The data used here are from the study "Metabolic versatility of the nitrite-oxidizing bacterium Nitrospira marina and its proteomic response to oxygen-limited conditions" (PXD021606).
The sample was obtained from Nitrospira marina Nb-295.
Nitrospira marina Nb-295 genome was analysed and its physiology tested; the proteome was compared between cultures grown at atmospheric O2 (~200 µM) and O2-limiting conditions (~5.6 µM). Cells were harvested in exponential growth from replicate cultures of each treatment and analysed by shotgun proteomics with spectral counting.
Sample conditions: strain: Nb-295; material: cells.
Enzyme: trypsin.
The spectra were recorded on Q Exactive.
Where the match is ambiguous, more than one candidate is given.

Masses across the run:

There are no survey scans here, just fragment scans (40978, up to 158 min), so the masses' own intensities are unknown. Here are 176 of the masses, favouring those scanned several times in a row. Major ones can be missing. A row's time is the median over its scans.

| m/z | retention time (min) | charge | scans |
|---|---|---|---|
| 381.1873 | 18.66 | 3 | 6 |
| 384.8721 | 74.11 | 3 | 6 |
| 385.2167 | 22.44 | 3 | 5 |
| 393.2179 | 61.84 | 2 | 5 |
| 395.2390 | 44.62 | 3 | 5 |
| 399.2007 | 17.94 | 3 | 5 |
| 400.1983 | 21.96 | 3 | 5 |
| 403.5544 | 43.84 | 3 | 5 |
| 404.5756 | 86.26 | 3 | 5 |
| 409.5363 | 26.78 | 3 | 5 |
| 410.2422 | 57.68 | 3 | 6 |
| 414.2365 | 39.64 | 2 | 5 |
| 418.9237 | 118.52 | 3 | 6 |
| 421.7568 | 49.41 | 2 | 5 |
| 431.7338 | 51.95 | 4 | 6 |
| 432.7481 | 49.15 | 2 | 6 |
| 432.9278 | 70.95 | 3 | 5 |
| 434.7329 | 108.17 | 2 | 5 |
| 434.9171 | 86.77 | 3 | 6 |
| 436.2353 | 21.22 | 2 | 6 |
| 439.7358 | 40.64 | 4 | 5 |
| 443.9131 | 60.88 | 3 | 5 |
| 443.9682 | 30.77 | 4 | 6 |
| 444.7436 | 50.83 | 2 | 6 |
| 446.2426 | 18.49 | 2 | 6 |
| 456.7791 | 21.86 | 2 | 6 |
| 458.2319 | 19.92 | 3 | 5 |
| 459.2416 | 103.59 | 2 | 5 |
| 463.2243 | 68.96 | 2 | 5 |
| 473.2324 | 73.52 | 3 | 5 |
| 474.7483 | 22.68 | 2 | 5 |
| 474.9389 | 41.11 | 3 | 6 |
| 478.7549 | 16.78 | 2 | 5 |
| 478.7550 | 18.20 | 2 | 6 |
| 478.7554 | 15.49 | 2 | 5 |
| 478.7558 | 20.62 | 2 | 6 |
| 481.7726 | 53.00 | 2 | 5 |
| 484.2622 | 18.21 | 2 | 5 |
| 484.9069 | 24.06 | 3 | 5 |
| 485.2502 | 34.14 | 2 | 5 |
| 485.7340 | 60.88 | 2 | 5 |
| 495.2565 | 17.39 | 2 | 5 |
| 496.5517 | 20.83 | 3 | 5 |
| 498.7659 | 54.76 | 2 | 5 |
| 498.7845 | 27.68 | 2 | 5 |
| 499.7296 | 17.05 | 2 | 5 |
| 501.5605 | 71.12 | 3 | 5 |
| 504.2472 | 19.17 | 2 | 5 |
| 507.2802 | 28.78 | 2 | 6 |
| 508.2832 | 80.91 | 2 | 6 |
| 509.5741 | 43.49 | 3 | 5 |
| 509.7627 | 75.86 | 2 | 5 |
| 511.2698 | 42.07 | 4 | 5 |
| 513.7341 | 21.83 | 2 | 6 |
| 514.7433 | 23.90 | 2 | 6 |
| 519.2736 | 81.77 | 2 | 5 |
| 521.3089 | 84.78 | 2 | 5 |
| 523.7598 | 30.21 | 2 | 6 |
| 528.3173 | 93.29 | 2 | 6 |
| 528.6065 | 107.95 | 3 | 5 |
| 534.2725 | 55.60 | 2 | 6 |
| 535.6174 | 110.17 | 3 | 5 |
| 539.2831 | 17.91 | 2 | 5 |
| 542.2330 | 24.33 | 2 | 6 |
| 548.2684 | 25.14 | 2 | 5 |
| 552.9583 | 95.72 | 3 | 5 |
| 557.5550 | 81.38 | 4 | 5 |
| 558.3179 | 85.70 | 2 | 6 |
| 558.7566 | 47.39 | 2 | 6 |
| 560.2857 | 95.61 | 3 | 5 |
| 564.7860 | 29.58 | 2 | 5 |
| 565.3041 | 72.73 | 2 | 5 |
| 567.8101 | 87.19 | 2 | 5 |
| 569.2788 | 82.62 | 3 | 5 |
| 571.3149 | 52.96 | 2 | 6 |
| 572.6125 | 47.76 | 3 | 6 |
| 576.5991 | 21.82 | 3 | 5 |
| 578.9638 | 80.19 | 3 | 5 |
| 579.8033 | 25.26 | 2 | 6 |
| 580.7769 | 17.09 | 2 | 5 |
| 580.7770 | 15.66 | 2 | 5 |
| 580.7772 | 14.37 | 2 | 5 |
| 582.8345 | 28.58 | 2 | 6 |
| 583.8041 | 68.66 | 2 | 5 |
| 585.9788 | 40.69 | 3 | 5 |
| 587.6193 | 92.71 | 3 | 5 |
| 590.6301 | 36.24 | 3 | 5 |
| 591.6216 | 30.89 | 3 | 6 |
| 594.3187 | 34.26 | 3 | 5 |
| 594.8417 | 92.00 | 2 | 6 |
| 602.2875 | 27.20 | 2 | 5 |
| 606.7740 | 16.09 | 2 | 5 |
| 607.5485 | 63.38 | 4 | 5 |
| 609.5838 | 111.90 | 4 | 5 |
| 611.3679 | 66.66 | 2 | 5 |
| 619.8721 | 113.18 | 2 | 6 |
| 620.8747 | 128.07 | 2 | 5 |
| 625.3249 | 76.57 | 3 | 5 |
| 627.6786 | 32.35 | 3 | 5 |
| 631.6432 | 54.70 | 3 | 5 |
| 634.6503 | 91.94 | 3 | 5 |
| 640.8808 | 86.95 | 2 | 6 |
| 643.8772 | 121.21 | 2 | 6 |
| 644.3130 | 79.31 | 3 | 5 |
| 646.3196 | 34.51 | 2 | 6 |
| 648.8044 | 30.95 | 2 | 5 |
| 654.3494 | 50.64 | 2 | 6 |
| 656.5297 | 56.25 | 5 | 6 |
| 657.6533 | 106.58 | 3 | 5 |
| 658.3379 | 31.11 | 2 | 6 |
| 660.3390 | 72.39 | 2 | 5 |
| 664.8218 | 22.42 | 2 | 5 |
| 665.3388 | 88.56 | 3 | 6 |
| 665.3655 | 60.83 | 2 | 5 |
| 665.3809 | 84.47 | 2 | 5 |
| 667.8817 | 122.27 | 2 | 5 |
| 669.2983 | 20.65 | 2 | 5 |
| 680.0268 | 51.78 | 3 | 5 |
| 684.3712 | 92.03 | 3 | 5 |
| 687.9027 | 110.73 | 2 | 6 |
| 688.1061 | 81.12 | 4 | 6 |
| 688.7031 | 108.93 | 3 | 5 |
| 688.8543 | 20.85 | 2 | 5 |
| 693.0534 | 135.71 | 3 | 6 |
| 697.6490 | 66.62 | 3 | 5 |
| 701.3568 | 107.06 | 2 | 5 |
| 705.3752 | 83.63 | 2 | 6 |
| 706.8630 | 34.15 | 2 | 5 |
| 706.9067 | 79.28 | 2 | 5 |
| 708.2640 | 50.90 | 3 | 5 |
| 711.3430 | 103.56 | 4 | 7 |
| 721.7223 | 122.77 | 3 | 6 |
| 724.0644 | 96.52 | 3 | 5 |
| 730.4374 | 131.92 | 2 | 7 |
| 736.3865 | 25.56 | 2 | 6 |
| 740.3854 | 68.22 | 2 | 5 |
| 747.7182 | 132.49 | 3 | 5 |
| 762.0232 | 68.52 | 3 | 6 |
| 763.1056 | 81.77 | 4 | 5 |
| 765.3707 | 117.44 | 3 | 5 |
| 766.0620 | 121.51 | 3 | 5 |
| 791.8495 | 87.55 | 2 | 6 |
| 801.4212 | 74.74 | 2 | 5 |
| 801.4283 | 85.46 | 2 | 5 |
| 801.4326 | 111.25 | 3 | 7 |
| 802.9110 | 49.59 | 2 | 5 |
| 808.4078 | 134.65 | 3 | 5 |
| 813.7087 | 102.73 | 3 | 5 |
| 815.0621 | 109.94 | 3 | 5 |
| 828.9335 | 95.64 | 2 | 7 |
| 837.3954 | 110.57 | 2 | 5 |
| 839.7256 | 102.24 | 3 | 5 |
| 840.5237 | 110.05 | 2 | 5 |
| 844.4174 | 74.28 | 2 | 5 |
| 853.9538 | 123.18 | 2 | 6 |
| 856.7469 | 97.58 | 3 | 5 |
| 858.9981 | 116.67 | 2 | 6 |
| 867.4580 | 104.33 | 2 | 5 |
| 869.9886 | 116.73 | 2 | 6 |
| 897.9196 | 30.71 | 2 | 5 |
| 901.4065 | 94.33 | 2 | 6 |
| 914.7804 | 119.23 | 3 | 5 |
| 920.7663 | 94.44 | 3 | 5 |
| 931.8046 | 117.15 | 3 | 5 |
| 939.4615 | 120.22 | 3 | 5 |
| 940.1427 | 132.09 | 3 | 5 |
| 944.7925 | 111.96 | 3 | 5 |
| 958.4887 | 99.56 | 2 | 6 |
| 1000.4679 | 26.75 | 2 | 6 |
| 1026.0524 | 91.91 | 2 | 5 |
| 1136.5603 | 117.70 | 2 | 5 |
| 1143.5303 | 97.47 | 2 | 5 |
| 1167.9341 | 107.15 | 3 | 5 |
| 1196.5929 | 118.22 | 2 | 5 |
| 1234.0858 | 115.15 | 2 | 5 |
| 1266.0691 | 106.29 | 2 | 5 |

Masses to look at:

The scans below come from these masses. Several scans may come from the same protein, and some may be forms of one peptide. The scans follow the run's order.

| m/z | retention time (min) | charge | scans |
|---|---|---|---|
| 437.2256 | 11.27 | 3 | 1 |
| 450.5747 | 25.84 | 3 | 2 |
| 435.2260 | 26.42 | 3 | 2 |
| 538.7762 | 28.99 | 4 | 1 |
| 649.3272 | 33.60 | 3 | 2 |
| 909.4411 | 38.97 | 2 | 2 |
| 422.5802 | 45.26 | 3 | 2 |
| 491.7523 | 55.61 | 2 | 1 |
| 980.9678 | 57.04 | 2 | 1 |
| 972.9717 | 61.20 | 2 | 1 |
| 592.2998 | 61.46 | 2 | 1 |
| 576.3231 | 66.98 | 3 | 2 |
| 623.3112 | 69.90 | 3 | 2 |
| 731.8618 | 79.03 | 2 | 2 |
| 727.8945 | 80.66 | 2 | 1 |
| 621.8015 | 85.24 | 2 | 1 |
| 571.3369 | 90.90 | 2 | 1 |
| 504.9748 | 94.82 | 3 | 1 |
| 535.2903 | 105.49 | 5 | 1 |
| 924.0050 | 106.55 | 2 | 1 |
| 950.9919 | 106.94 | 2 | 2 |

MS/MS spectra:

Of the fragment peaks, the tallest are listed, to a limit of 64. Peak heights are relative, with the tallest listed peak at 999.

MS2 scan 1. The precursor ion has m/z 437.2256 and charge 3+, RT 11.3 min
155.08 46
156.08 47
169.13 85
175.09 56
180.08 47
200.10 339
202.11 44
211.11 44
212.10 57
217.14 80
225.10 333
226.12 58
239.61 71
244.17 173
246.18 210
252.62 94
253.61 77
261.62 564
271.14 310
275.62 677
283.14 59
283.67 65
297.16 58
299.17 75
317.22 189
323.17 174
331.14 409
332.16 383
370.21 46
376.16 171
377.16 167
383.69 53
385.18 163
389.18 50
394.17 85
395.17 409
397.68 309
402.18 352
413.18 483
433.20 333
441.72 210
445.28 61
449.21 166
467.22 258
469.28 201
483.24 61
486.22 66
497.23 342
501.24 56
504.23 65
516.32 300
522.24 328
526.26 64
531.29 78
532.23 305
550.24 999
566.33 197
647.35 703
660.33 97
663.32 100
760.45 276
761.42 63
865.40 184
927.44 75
Ions assigned: 246.18 -> y2 | 317.22 -> y3 | 445.28 -> y4 | 516.32 -> y5 | 647.35 -> y6 | 760.45 -> y7 | 225.10 -> b2 | 413.18 -> b4 | 550.24 -> b5 | 275.62 -> b5(2+) | 663.32 -> b6 | 332.16 -> b6(2+) | 397.68 -> b7(2+) | 865.40 -> b8 | 433.20 -> b8(2+) | 497.23 -> b9(2+) | 395.17 -> b4-18 | 532.23 -> b5-18 | 385.18 -> a4 | 522.24 -> a5 | 200.10 -> int(AQ) | 271.14 -> int(AQA) | 299.17 -> int(QAV) | 331.14 -> int(MAQ) | 370.21 -> int(AQAV) | 402.18 -> int(MAQA) | 483.24 -> int(THIM)
Potential peptides: {"HSSTHIMAQAVK": 0.99}
Protein: Threonine--tRNA ligase (thrS, A0A0K2G831, Nitrospira moscoviensis)

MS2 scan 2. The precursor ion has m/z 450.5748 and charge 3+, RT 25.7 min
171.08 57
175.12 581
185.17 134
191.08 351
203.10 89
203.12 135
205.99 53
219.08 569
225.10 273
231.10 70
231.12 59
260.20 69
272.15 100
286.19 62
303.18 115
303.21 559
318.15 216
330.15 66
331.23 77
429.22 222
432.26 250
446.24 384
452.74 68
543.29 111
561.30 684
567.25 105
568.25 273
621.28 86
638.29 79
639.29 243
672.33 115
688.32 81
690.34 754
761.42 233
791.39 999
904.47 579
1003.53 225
Ions assigned: -
Potential peptides: no confident match

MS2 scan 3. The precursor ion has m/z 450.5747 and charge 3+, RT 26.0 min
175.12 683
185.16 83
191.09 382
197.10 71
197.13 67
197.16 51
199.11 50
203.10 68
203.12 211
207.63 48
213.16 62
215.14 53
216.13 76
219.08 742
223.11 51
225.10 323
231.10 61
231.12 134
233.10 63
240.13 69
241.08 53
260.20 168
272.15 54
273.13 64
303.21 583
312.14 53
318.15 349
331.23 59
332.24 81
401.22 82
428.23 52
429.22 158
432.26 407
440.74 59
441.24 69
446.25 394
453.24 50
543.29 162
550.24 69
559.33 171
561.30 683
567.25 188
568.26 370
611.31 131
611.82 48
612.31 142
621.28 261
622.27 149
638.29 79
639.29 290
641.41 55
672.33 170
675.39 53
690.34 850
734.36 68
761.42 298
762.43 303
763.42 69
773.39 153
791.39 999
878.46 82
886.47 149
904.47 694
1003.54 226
Ions assigned: -
Potential peptides: none found

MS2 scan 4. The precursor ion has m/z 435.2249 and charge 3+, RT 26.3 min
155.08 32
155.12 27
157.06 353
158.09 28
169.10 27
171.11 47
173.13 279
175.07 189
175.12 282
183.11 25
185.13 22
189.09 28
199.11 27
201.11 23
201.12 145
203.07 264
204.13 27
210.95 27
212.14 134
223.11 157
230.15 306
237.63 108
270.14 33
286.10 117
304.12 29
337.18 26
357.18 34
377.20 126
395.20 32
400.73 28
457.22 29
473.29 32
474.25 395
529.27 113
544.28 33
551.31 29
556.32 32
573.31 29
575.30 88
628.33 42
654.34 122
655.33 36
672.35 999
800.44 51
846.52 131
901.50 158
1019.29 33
Ions assigned: -
Potential peptides: no confident match

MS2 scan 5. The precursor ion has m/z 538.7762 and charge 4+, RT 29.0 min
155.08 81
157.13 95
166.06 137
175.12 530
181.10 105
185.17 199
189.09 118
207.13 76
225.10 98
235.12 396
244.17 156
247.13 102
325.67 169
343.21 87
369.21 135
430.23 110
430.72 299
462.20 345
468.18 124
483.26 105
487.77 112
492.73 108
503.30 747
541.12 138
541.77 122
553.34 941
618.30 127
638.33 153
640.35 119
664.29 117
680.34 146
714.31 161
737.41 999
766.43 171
Ions assigned: -
Potential peptides: unknown

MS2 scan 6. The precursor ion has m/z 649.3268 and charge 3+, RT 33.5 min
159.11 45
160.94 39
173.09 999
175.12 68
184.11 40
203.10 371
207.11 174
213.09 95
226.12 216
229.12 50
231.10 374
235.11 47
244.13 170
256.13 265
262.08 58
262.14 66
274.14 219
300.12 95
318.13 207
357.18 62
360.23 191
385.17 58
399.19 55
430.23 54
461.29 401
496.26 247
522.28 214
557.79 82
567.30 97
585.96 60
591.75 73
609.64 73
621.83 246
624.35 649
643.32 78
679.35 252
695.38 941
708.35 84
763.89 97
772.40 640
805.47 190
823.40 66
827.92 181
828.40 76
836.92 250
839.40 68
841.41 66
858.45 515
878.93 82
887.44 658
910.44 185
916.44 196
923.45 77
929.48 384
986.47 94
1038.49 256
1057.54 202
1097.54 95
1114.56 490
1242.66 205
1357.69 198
Ions assigned: -
Potential peptides: unknown

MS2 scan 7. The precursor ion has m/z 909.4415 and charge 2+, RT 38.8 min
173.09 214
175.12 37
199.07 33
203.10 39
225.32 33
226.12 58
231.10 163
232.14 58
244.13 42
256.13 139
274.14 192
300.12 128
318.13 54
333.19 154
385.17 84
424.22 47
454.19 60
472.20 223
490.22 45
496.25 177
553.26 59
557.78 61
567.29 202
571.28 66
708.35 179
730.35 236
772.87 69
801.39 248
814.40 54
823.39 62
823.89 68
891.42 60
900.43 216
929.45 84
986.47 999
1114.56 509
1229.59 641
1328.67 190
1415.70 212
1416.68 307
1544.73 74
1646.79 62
Ions assigned: -
Potential peptides: none found

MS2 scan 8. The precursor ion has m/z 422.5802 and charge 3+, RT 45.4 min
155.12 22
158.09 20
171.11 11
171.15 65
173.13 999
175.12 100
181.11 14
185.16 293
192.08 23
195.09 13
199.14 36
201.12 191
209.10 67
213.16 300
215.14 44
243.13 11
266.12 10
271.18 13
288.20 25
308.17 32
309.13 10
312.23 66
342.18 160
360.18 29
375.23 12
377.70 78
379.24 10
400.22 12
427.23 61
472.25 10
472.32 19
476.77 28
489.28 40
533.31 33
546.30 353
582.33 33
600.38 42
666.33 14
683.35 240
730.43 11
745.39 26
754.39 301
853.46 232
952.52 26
Ions assigned: 175.12 -> y1 | 288.20 -> y2 | 375.23 -> y3 | 489.28 -> y4 | 546.30 -> y5 | 683.35 -> y6 | 342.18 -> y6(2+) | 754.39 -> y7 | 377.70 -> y7(2+) | 215.14 -> b2 | 158.09 -> y1-17 | 271.18 -> y2-17 | 666.33 -> y6-17 | 266.12 -> int(AHG) | 309.13 -> int(HGN)
Potential peptides: {"TILIAAHGNSLR": 0.99}
Protein: 2,3-bisphosphoglycerate-dependent phosphoglycerate mutase (gpmA, A0A0K2G771, Nitrospira moscoviensis)

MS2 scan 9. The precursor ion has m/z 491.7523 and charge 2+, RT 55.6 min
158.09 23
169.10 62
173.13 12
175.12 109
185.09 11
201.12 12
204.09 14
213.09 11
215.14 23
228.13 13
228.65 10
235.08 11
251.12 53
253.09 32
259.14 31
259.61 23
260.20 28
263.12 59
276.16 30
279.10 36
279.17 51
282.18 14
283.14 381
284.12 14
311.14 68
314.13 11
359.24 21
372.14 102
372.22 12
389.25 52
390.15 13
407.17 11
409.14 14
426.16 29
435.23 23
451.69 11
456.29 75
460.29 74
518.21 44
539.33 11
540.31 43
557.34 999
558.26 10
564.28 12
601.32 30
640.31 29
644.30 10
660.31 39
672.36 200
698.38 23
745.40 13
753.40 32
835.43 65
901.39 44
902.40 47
Ions assigned: 175.12 -> y1 | 276.16 -> y2 | 389.25 -> y3 | 460.29 -> y4 | 557.34 -> y5 | 279.17 -> y5(2+) | 672.36 -> y6 | 835.43 -> y7 | 311.14 -> b2 | 426.16 -> b3 | 158.09 -> y1-17 | 259.14 -> y2-17 | 372.22 -> y3-17 | 539.33 -> y5-18 | 540.31 -> y5-17 | 283.14 -> a2 | 169.10 -> int(PA) | 185.09 -> int(DP-28) | 213.09 -> int(DP) | 215.14 -> int(LT) | 279.10 -> int(YD) | 282.18 -> int(PAL)
Potential peptides: {"FYDPALTR": 0.99}
Protein: Uncharacterized protein (NSPZN2_160060, A0ABN7LDM9, Nitrospira defluvii)

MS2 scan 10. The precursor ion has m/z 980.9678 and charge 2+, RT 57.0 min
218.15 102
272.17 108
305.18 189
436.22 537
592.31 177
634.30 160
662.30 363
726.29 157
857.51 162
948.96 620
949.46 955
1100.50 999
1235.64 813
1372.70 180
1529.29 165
Ions assigned: 218.15 -> y2 | 305.18 -> y3 | 436.22 -> y4 | 592.31 -> y6 | 1235.64 -> y12 | 1372.70 -> y13 | 726.29 -> b7 | 662.30 -> b7-64 | 948.96 -> prec-64(2+) | 949.46 -> prec-64(2+) M+1
Potential peptides: {"AM(+15.99)GGQQHPVLGNYGVMSAK": 0.90}
Protein: Ubiquinol oxidase (Electrogenic, proton-motive force generating) (NSPZN2_160044, A0ABN7LFD5, Nitrospira defluvii)

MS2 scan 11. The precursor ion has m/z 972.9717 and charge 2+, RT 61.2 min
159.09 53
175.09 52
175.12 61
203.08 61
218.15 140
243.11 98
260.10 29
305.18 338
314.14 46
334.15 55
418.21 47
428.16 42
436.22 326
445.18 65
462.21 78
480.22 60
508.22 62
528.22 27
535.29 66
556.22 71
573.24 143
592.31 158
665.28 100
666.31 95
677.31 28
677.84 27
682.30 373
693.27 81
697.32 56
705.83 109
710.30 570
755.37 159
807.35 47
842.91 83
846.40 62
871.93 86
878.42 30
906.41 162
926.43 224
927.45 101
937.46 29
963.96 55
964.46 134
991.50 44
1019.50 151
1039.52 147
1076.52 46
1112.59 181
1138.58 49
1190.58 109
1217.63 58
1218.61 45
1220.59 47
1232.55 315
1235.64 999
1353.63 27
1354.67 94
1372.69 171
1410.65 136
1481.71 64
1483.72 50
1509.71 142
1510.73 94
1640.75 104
Compared with scan 10, the neutral mass is about 15.99 Da lighter. Recurring here: scan 10's y2, y3, y4, y6, y12 and y13. Moved by the same mass: that scan's b7 to 710.30.
Ions assigned: 218.15 -> y2 | 305.18 -> y3 | 436.22 -> y4 | 535.29 -> y5 | 592.31 -> y6 | 755.37 -> y7 | 926.43 -> y9 | 1039.52 -> y10 | 1138.58 -> y11 | 1235.64 -> y12 | 1372.69 -> y13 | 871.93 -> y17(2+) | 203.08 -> b2 | 260.10 -> b3 | 445.18 -> b5 | 573.24 -> b6 | 710.30 -> b7 | 807.35 -> b8 | 906.41 -> b9 | 1019.50 -> b10 | 1076.52 -> b11 | 1353.63 -> b13 | 677.31 -> b13(2+) | 1410.65 -> b14 | 705.83 -> b14(2+) | 1509.71 -> b15 | 1640.75 -> b16 | 418.21 -> y4-18 | 1217.63 -> y12-18 | 1218.61 -> y12-17 | 1354.67 -> y13-18 | 677.84 -> y13-18(2+) | 1483.72 -> y14-17 | 428.16 -> b5-17 | 556.22 -> b6-17 | 693.27 -> b7-17 | 175.09 -> a2 | 682.30 -> a7 | 878.42 -> a9 | 1481.71 -> a15 | 963.96 -> prec-18(2+) | 964.46 -> prec-17(2+) | 243.11 -> int(GGQ) | 314.14 -> int(GQQ)
Potential peptides: {"AMGGQQHPVLGNYGVMSAK": 0.99}
Protein: Ubiquinol oxidase (Electrogenic, proton-motive force generating) (NSPZN2_160044, A0ABN7LFD5, Nitrospira defluvii)

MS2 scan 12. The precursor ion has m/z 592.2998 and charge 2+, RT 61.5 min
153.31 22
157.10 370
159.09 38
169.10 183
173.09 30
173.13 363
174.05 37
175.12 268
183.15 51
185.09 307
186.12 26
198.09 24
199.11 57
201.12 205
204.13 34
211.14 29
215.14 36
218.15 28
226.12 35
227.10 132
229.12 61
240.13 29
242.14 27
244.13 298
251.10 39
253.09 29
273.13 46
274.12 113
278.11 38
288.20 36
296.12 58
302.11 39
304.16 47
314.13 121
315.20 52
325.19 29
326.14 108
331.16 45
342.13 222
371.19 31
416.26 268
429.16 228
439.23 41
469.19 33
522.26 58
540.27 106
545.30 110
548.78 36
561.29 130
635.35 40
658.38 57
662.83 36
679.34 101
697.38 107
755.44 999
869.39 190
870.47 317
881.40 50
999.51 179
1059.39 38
Ions assigned: -
Potential peptides: no confident match

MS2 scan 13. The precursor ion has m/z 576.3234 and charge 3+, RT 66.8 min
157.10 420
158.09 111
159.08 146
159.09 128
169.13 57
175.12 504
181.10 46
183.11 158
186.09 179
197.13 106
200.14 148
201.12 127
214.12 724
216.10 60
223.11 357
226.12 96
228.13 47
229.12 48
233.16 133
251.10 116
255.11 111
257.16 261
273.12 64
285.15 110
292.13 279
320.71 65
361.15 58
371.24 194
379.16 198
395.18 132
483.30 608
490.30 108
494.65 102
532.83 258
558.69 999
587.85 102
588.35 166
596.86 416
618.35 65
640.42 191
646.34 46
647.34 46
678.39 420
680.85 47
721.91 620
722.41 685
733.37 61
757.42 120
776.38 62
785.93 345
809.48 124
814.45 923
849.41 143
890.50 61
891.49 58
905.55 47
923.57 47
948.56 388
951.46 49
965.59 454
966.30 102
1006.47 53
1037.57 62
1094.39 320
Ions assigned: 175.12 -> y1 | 965.59 -> y8 | 483.30 -> y8(2+) | 532.83 -> y9(2+) | 596.86 -> y10(2+) | 678.39 -> y11(2+) | 721.91 -> y12(2+) | 757.42 -> y13(2+) | 785.93 -> y14(2+) | 814.45 -> y15(2+) | 157.10 -> b2 | 214.12 -> b3 | 285.15 -> b4 | 158.09 -> y1-17 | 948.56 -> y8-17 | 587.85 -> y10-18(2+) | 588.35 -> y10-17(2+) | 257.16 -> a4 | 159.08 -> int(AS) | 169.13 -> int(VP-28) | 186.09 -> int(GGA) | 197.13 -> int(VP) | 200.14 -> int(QV-28) | 216.10 -> int(GAS) | 223.11 -> int(SY-28) | 228.13 -> int(QV) | 251.10 -> int(SY) | 273.12 -> int(GGAS) | 292.13 -> int(YQ) | 361.15 -> int(SYQ-18) | 379.16 -> int(SYQ) | 722.41 -> y12(2+) M+1
Potential peptides: {"VGGASYQVPVE(+14.02)IR(+14.02)PAR": 0.70, "VGGASYQVPVEIR(+14.02)PAR(+14.02)": 0.05, "anything else": 0.25}
These differ only in where the modification sits.
Protein: Small ribosomal subunit protein uS7 (rpsG, A0A0K2G9L3, Nitrospira moscoviensis), if the peptide is right

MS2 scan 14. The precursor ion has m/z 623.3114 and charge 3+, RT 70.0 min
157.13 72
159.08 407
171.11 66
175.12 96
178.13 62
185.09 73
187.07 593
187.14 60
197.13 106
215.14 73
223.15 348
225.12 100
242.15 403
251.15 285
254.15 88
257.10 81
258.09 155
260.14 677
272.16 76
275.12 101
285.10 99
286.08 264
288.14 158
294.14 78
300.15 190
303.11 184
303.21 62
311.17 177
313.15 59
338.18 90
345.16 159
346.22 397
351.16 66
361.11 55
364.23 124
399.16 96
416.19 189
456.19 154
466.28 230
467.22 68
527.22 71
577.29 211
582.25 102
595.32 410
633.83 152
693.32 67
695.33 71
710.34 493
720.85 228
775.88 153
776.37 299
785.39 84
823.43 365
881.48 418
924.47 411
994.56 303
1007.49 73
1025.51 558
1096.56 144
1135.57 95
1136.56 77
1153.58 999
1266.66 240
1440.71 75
Ions assigned: 303.21 -> y2 | 466.28 -> y3 | 595.32 -> y4 | 710.34 -> y5 | 823.43 -> y6 | 924.47 -> y7 | 1025.51 -> y8 | 1096.56 -> y9 | 1153.58 -> y10 | 577.29 -> y10(2+) | 1266.66 -> y11 | 633.83 -> y11(2+) | 1440.71 -> y12 | 720.85 -> y12(2+) | 187.07 -> b2 | 300.15 -> b3 | 693.32 -> y5-17 | 1135.57 -> y10-18 | 1136.56 -> y10-17 | 775.88 -> y13-18(2+) | 776.37 -> y13-17(2+) | 159.08 -> a2 | 272.16 -> a3 | 171.11 -> int(IG) | 187.14 -> int(TL-28) | 197.13 -> int(TL-18) | 215.14 -> int(TL) | 242.15 -> int(IQ) | 260.14 -> int(C(+71.04)I-28) | 275.12 -> int(QC(+71.04)-28) | 288.14 -> int(C(+71.04)I) | 303.11 -> int(QC(+71.04)) | 345.16 -> int(C(+71.04)IG) | 416.19 -> int(IQC(+71.04))
Potential peptides: {"GEIQC(+71.04)IGATTLDEYRK": 0.90}
Protein: Negative regulator of genetic competence ClpC/MecB (clpC, A0A0K2GD33, Nitrospira moscoviensis)

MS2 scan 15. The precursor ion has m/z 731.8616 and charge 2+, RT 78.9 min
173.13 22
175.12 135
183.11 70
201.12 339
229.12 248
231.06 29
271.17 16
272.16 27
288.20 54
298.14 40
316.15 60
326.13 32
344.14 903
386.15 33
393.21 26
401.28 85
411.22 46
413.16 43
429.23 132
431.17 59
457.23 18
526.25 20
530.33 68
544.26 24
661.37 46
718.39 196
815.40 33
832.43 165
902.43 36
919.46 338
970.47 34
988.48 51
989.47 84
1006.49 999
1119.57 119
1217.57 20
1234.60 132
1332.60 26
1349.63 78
Ions assigned: -
Potential peptides: no confident match

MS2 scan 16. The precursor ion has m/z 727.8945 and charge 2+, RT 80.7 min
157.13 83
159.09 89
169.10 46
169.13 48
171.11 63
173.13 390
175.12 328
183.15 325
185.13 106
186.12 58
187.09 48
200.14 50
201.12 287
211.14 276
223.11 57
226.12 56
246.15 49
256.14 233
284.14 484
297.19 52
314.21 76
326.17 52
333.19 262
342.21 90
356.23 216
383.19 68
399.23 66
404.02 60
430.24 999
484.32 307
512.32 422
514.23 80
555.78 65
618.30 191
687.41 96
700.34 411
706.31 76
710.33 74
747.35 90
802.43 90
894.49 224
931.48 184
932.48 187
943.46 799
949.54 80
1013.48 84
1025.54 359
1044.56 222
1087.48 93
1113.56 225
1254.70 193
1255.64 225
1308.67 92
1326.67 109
Ions assigned: 333.19 -> y2 | 430.24 -> y3 | 618.30 -> y5 | 747.35 -> y6 | 943.46 -> y8 | 1113.56 -> y10 | 1326.67 -> y13 | 186.12 -> b2 | 342.21 -> b4 | 399.23 -> b5 | 512.32 -> b6 | 894.49 -> b10 | 1025.54 -> b11 | 1308.67 -> b13 | 169.10 -> b2-17 | 226.12 -> b3-17 | 484.32 -> a6 | 171.11 -> int(GL) | 183.15 -> int(LP-28) | 211.14 -> int(LP) | 256.14 -> int(PW-28) | 284.14 -> int(PW) | 326.17 -> int(PVE) | 383.19 -> int(PVEG) | 514.23 -> int(PVEGM) | 159.09 -> imm W
Potential peptides: {"KGGVGLPVEGMPWK": 0.99}
Protein: Cytochrome c domain-containing protein (NIDE0903, D8PBQ8, Nitrospira defluvii)

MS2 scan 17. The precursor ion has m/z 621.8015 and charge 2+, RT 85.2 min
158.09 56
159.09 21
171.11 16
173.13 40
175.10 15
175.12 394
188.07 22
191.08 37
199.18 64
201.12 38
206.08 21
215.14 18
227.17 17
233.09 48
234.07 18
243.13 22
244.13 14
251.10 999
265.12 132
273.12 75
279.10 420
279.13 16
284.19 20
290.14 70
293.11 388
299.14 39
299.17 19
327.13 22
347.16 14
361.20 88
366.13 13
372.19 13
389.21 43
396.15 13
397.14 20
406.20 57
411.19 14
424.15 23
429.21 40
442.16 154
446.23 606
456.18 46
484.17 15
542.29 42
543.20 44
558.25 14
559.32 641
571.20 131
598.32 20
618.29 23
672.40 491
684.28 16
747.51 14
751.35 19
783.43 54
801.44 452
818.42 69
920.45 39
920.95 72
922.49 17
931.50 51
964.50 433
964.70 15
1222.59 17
Ions assigned: -
Potential peptides: unidentified

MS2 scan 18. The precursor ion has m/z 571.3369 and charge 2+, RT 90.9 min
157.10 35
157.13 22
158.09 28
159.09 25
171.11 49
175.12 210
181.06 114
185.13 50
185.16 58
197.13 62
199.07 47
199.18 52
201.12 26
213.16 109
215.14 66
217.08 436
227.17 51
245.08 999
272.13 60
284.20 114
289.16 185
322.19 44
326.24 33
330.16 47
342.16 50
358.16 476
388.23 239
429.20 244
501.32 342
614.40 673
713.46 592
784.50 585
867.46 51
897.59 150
Ions assigned: 175.12 -> y1 | 289.16 -> y2 | 388.23 -> y3 | 501.32 -> y4 | 614.40 -> y5 | 713.46 -> y6 | 784.50 -> y7 | 897.59 -> y8 | 245.08 -> b2 | 358.16 -> b3 | 429.20 -> b4 | 158.09 -> y1-17 | 272.13 -> y2-17 | 217.08 -> a2 | 330.16 -> a3 | 157.13 -> int(LA-28) | 171.11 -> int(AV) | 185.13 -> int(LA) | 185.16 -> int(VL-28) | 199.18 -> int(LL-28) | 213.16 -> int(VL) | 227.17 -> int(LL) | 284.20 -> int(LAV)
Potential peptides: {"DELAVLLVNR": 0.90}
Protein: Putative periplasmic serine endoprotease DegP-like (htrA, A0A0K2GGK4, Nitrospira moscoviensis)

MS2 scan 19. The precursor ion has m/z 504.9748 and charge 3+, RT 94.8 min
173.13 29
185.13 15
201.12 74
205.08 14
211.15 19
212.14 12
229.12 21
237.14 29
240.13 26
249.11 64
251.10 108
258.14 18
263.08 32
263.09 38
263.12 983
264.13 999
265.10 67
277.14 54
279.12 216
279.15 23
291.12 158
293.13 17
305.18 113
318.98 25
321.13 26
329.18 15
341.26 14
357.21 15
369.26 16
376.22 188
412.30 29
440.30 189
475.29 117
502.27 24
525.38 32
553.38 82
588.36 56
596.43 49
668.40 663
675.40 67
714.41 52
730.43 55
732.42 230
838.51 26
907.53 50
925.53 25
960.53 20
Ions assigned: 305.18 -> y3 | 376.22 -> y4 | 475.29 -> y5 | 588.36 -> y6 | 675.40 -> y7 | 732.42 -> y8 | 960.53 -> y10 | 369.26 -> b3 | 440.30 -> b4 | 553.38 -> b5 | 668.40 -> b6 | 838.51 -> b8 | 925.53 -> b9 | 714.41 -> y8-18 | 212.14 -> b4-17(2+) | 907.53 -> b9-18 | 341.26 -> a3 | 412.30 -> a4 | 525.38 -> a5 | 240.13 -> int(LGS-18) | 258.14 -> int(LGS) | 329.18 -> int(VAGT) | 357.21 -> int(GSLV)
Potential peptides: {"RVIALDLGSLVAGTK": 0.99}
Protein: Negative regulator of genetic competence ClpC/MecB (clpC, A0A0K2GD33, Nitrospira moscoviensis)

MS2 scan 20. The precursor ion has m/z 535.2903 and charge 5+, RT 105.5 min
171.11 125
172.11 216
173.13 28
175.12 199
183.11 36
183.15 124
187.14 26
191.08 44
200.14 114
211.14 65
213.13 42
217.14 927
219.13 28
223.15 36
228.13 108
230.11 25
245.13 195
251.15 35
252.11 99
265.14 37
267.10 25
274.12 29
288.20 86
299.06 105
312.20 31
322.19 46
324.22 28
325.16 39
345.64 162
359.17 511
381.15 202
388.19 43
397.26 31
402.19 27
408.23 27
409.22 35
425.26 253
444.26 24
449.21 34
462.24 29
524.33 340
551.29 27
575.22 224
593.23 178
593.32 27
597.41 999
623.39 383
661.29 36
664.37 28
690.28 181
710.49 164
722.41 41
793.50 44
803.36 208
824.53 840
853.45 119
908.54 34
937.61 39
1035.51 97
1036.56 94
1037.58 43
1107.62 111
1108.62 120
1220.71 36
Ions assigned: 175.12 -> y1 | 288.20 -> y2 | 425.26 -> y3 | 213.13 -> y3(2+) | 524.33 -> y4 | 623.39 -> y5 | 312.20 -> y5(2+) | 793.50 -> y7 | 397.26 -> y7(2+) | 908.54 -> y8 | 1036.56 -> y10 | 1107.62 -> y11 | 1220.71 -> y12 | 408.23 -> y3-17 | 1108.62 -> y11 M+1
Potential peptides: {"GGTDPDPLTAAILVELAGADGLVVHLR with an M+2 precursor": 0.90}
Protein: Pyridoxine 5'-phosphate synthase (pdxJ, A0ABM8QUY0, Nitrospira defluvii)

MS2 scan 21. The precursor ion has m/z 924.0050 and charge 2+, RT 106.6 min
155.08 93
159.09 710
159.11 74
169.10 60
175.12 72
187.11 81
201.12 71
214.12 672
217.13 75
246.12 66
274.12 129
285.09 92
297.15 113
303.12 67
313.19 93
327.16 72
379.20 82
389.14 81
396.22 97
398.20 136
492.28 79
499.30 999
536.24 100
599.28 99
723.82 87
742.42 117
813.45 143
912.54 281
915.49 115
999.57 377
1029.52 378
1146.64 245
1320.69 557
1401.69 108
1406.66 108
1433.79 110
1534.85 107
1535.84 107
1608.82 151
Ions assigned: 912.54 -> y9 | 999.57 -> y10 | 1146.64 -> y11 | 1320.69 -> y12 | 1433.79 -> y13 | 1534.85 -> y14 | 214.12 -> b2 | 313.19 -> b3 | 201.12 -> y2-17 | 396.22 -> b4-18 | 915.49 -> prec-17(2+) | 327.16 -> int(PTQ) | 398.20 -> int(PTQA)
Potential peptides: {"VNVTLC(+71.04)FSPTQALLAAK": 0.40, "anything else": 0.60}
Protein: Probable transaldolase (tal, A0A0K2G788, Nitrospira moscoviensis), if the peptide is right

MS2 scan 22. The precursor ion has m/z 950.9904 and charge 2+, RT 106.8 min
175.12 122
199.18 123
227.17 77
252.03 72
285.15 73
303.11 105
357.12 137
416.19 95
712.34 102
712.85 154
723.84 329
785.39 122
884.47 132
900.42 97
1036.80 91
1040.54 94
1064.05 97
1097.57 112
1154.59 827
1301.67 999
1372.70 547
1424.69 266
Ions assigned: 175.12 -> y1 | 785.39 -> y7 | 884.47 -> y8 | 1040.54 -> y10 | 1097.57 -> y11 | 1154.59 -> y12 | 1301.67 -> y13 | 1372.70 -> y14 | 227.17 -> b2 | 900.42 -> b10-18 | 199.18 -> a2 | 285.15 -> int(LGN) | 303.11 -> int(GNM) | 416.19 -> int(LGNM)
Potential peptides: {"ILGNMAFGGGVVAAYAAYR": 0.99}
Protein: Ubiquinol oxidase (Electrogenic, proton-motive force generating) (NSPZN2_160044, A0ABN7LFD5, Nitrospira defluvii)

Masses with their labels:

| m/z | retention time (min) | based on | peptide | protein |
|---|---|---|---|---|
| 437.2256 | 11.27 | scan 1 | HSSTHIMAQAVK | thrS |
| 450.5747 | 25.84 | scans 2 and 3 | unassigned | - |
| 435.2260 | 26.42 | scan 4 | unassigned | - |
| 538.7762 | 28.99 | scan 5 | unassigned | - |
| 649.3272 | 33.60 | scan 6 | unassigned | - |
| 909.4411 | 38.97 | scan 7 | unassigned | - |
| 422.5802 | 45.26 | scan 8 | TILIAAHGNSLR | gpmA |
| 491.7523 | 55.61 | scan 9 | FYDPALTR | Uncharacterized protein (A0ABN7LDM9) |
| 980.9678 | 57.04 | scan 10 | AM(+15.99)GGQQHPVLGNYGVMSAK | Ubiquinol oxidase (Electrogenic, proton-motive force generating) (A0ABN7LFD5) |
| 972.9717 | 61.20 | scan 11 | AMGGQQHPVLGNYGVMSAK | Ubiquinol oxidase (Electrogenic, proton-motive force generating) (A0ABN7LFD5) |
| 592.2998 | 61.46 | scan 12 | unassigned | - |
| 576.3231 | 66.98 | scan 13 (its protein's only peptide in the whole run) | VGGASYQVPVE(+14.02)IR(+14.02)PAR (uncertain) | rpsG, if the peptide is right (rests on one peptide) |
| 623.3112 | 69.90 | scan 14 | GEIQC(+71.04)IGATTLDEYRK | clpC |
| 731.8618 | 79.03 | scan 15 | unassigned | - |
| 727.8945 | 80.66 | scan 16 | KGGVGLPVEGMPWK | Cytochrome c domain-containing protein (D8PBQ8) |
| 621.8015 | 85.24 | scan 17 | unassigned | - |
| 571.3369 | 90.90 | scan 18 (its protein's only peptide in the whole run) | DELAVLLVNR | htrA (rests on one peptide) |
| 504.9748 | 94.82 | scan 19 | RVIALDLGSLVAGTK | clpC |
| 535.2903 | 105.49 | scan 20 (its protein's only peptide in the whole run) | GGTDPDPLTAAILVELAGADGLVVHLR with an M+2 precursor | pdxJ (rests on one peptide) |
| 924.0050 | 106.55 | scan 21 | VNVTLC(+71.04)FSPTQALLAAK (only a guess) | tal, if the peptide is right |
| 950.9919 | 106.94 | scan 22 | ILGNMAFGGGVVAAYAAYR | Ubiquinol oxidase (Electrogenic, proton-motive force generating) (A0ABN7LFD5) |

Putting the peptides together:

- Scans 10, 11 and 22: 2 peptides of Ubiquinol oxidase (Electrogenic, proton-motive force generating) (NSPZN2_160044, A0ABN7LFD5, Nitrospira defluvii). These scans cover residues 272-290 and 416-434 of its 639 residues.
- Scans 14 and 19: 2 peptides of Negative regulator of genetic competence ClpC/MecB (clpC, A0A0K2GD33, Nitrospira moscoviensis). These scans cover residues 235-249 and 304-319 of its 808 residues.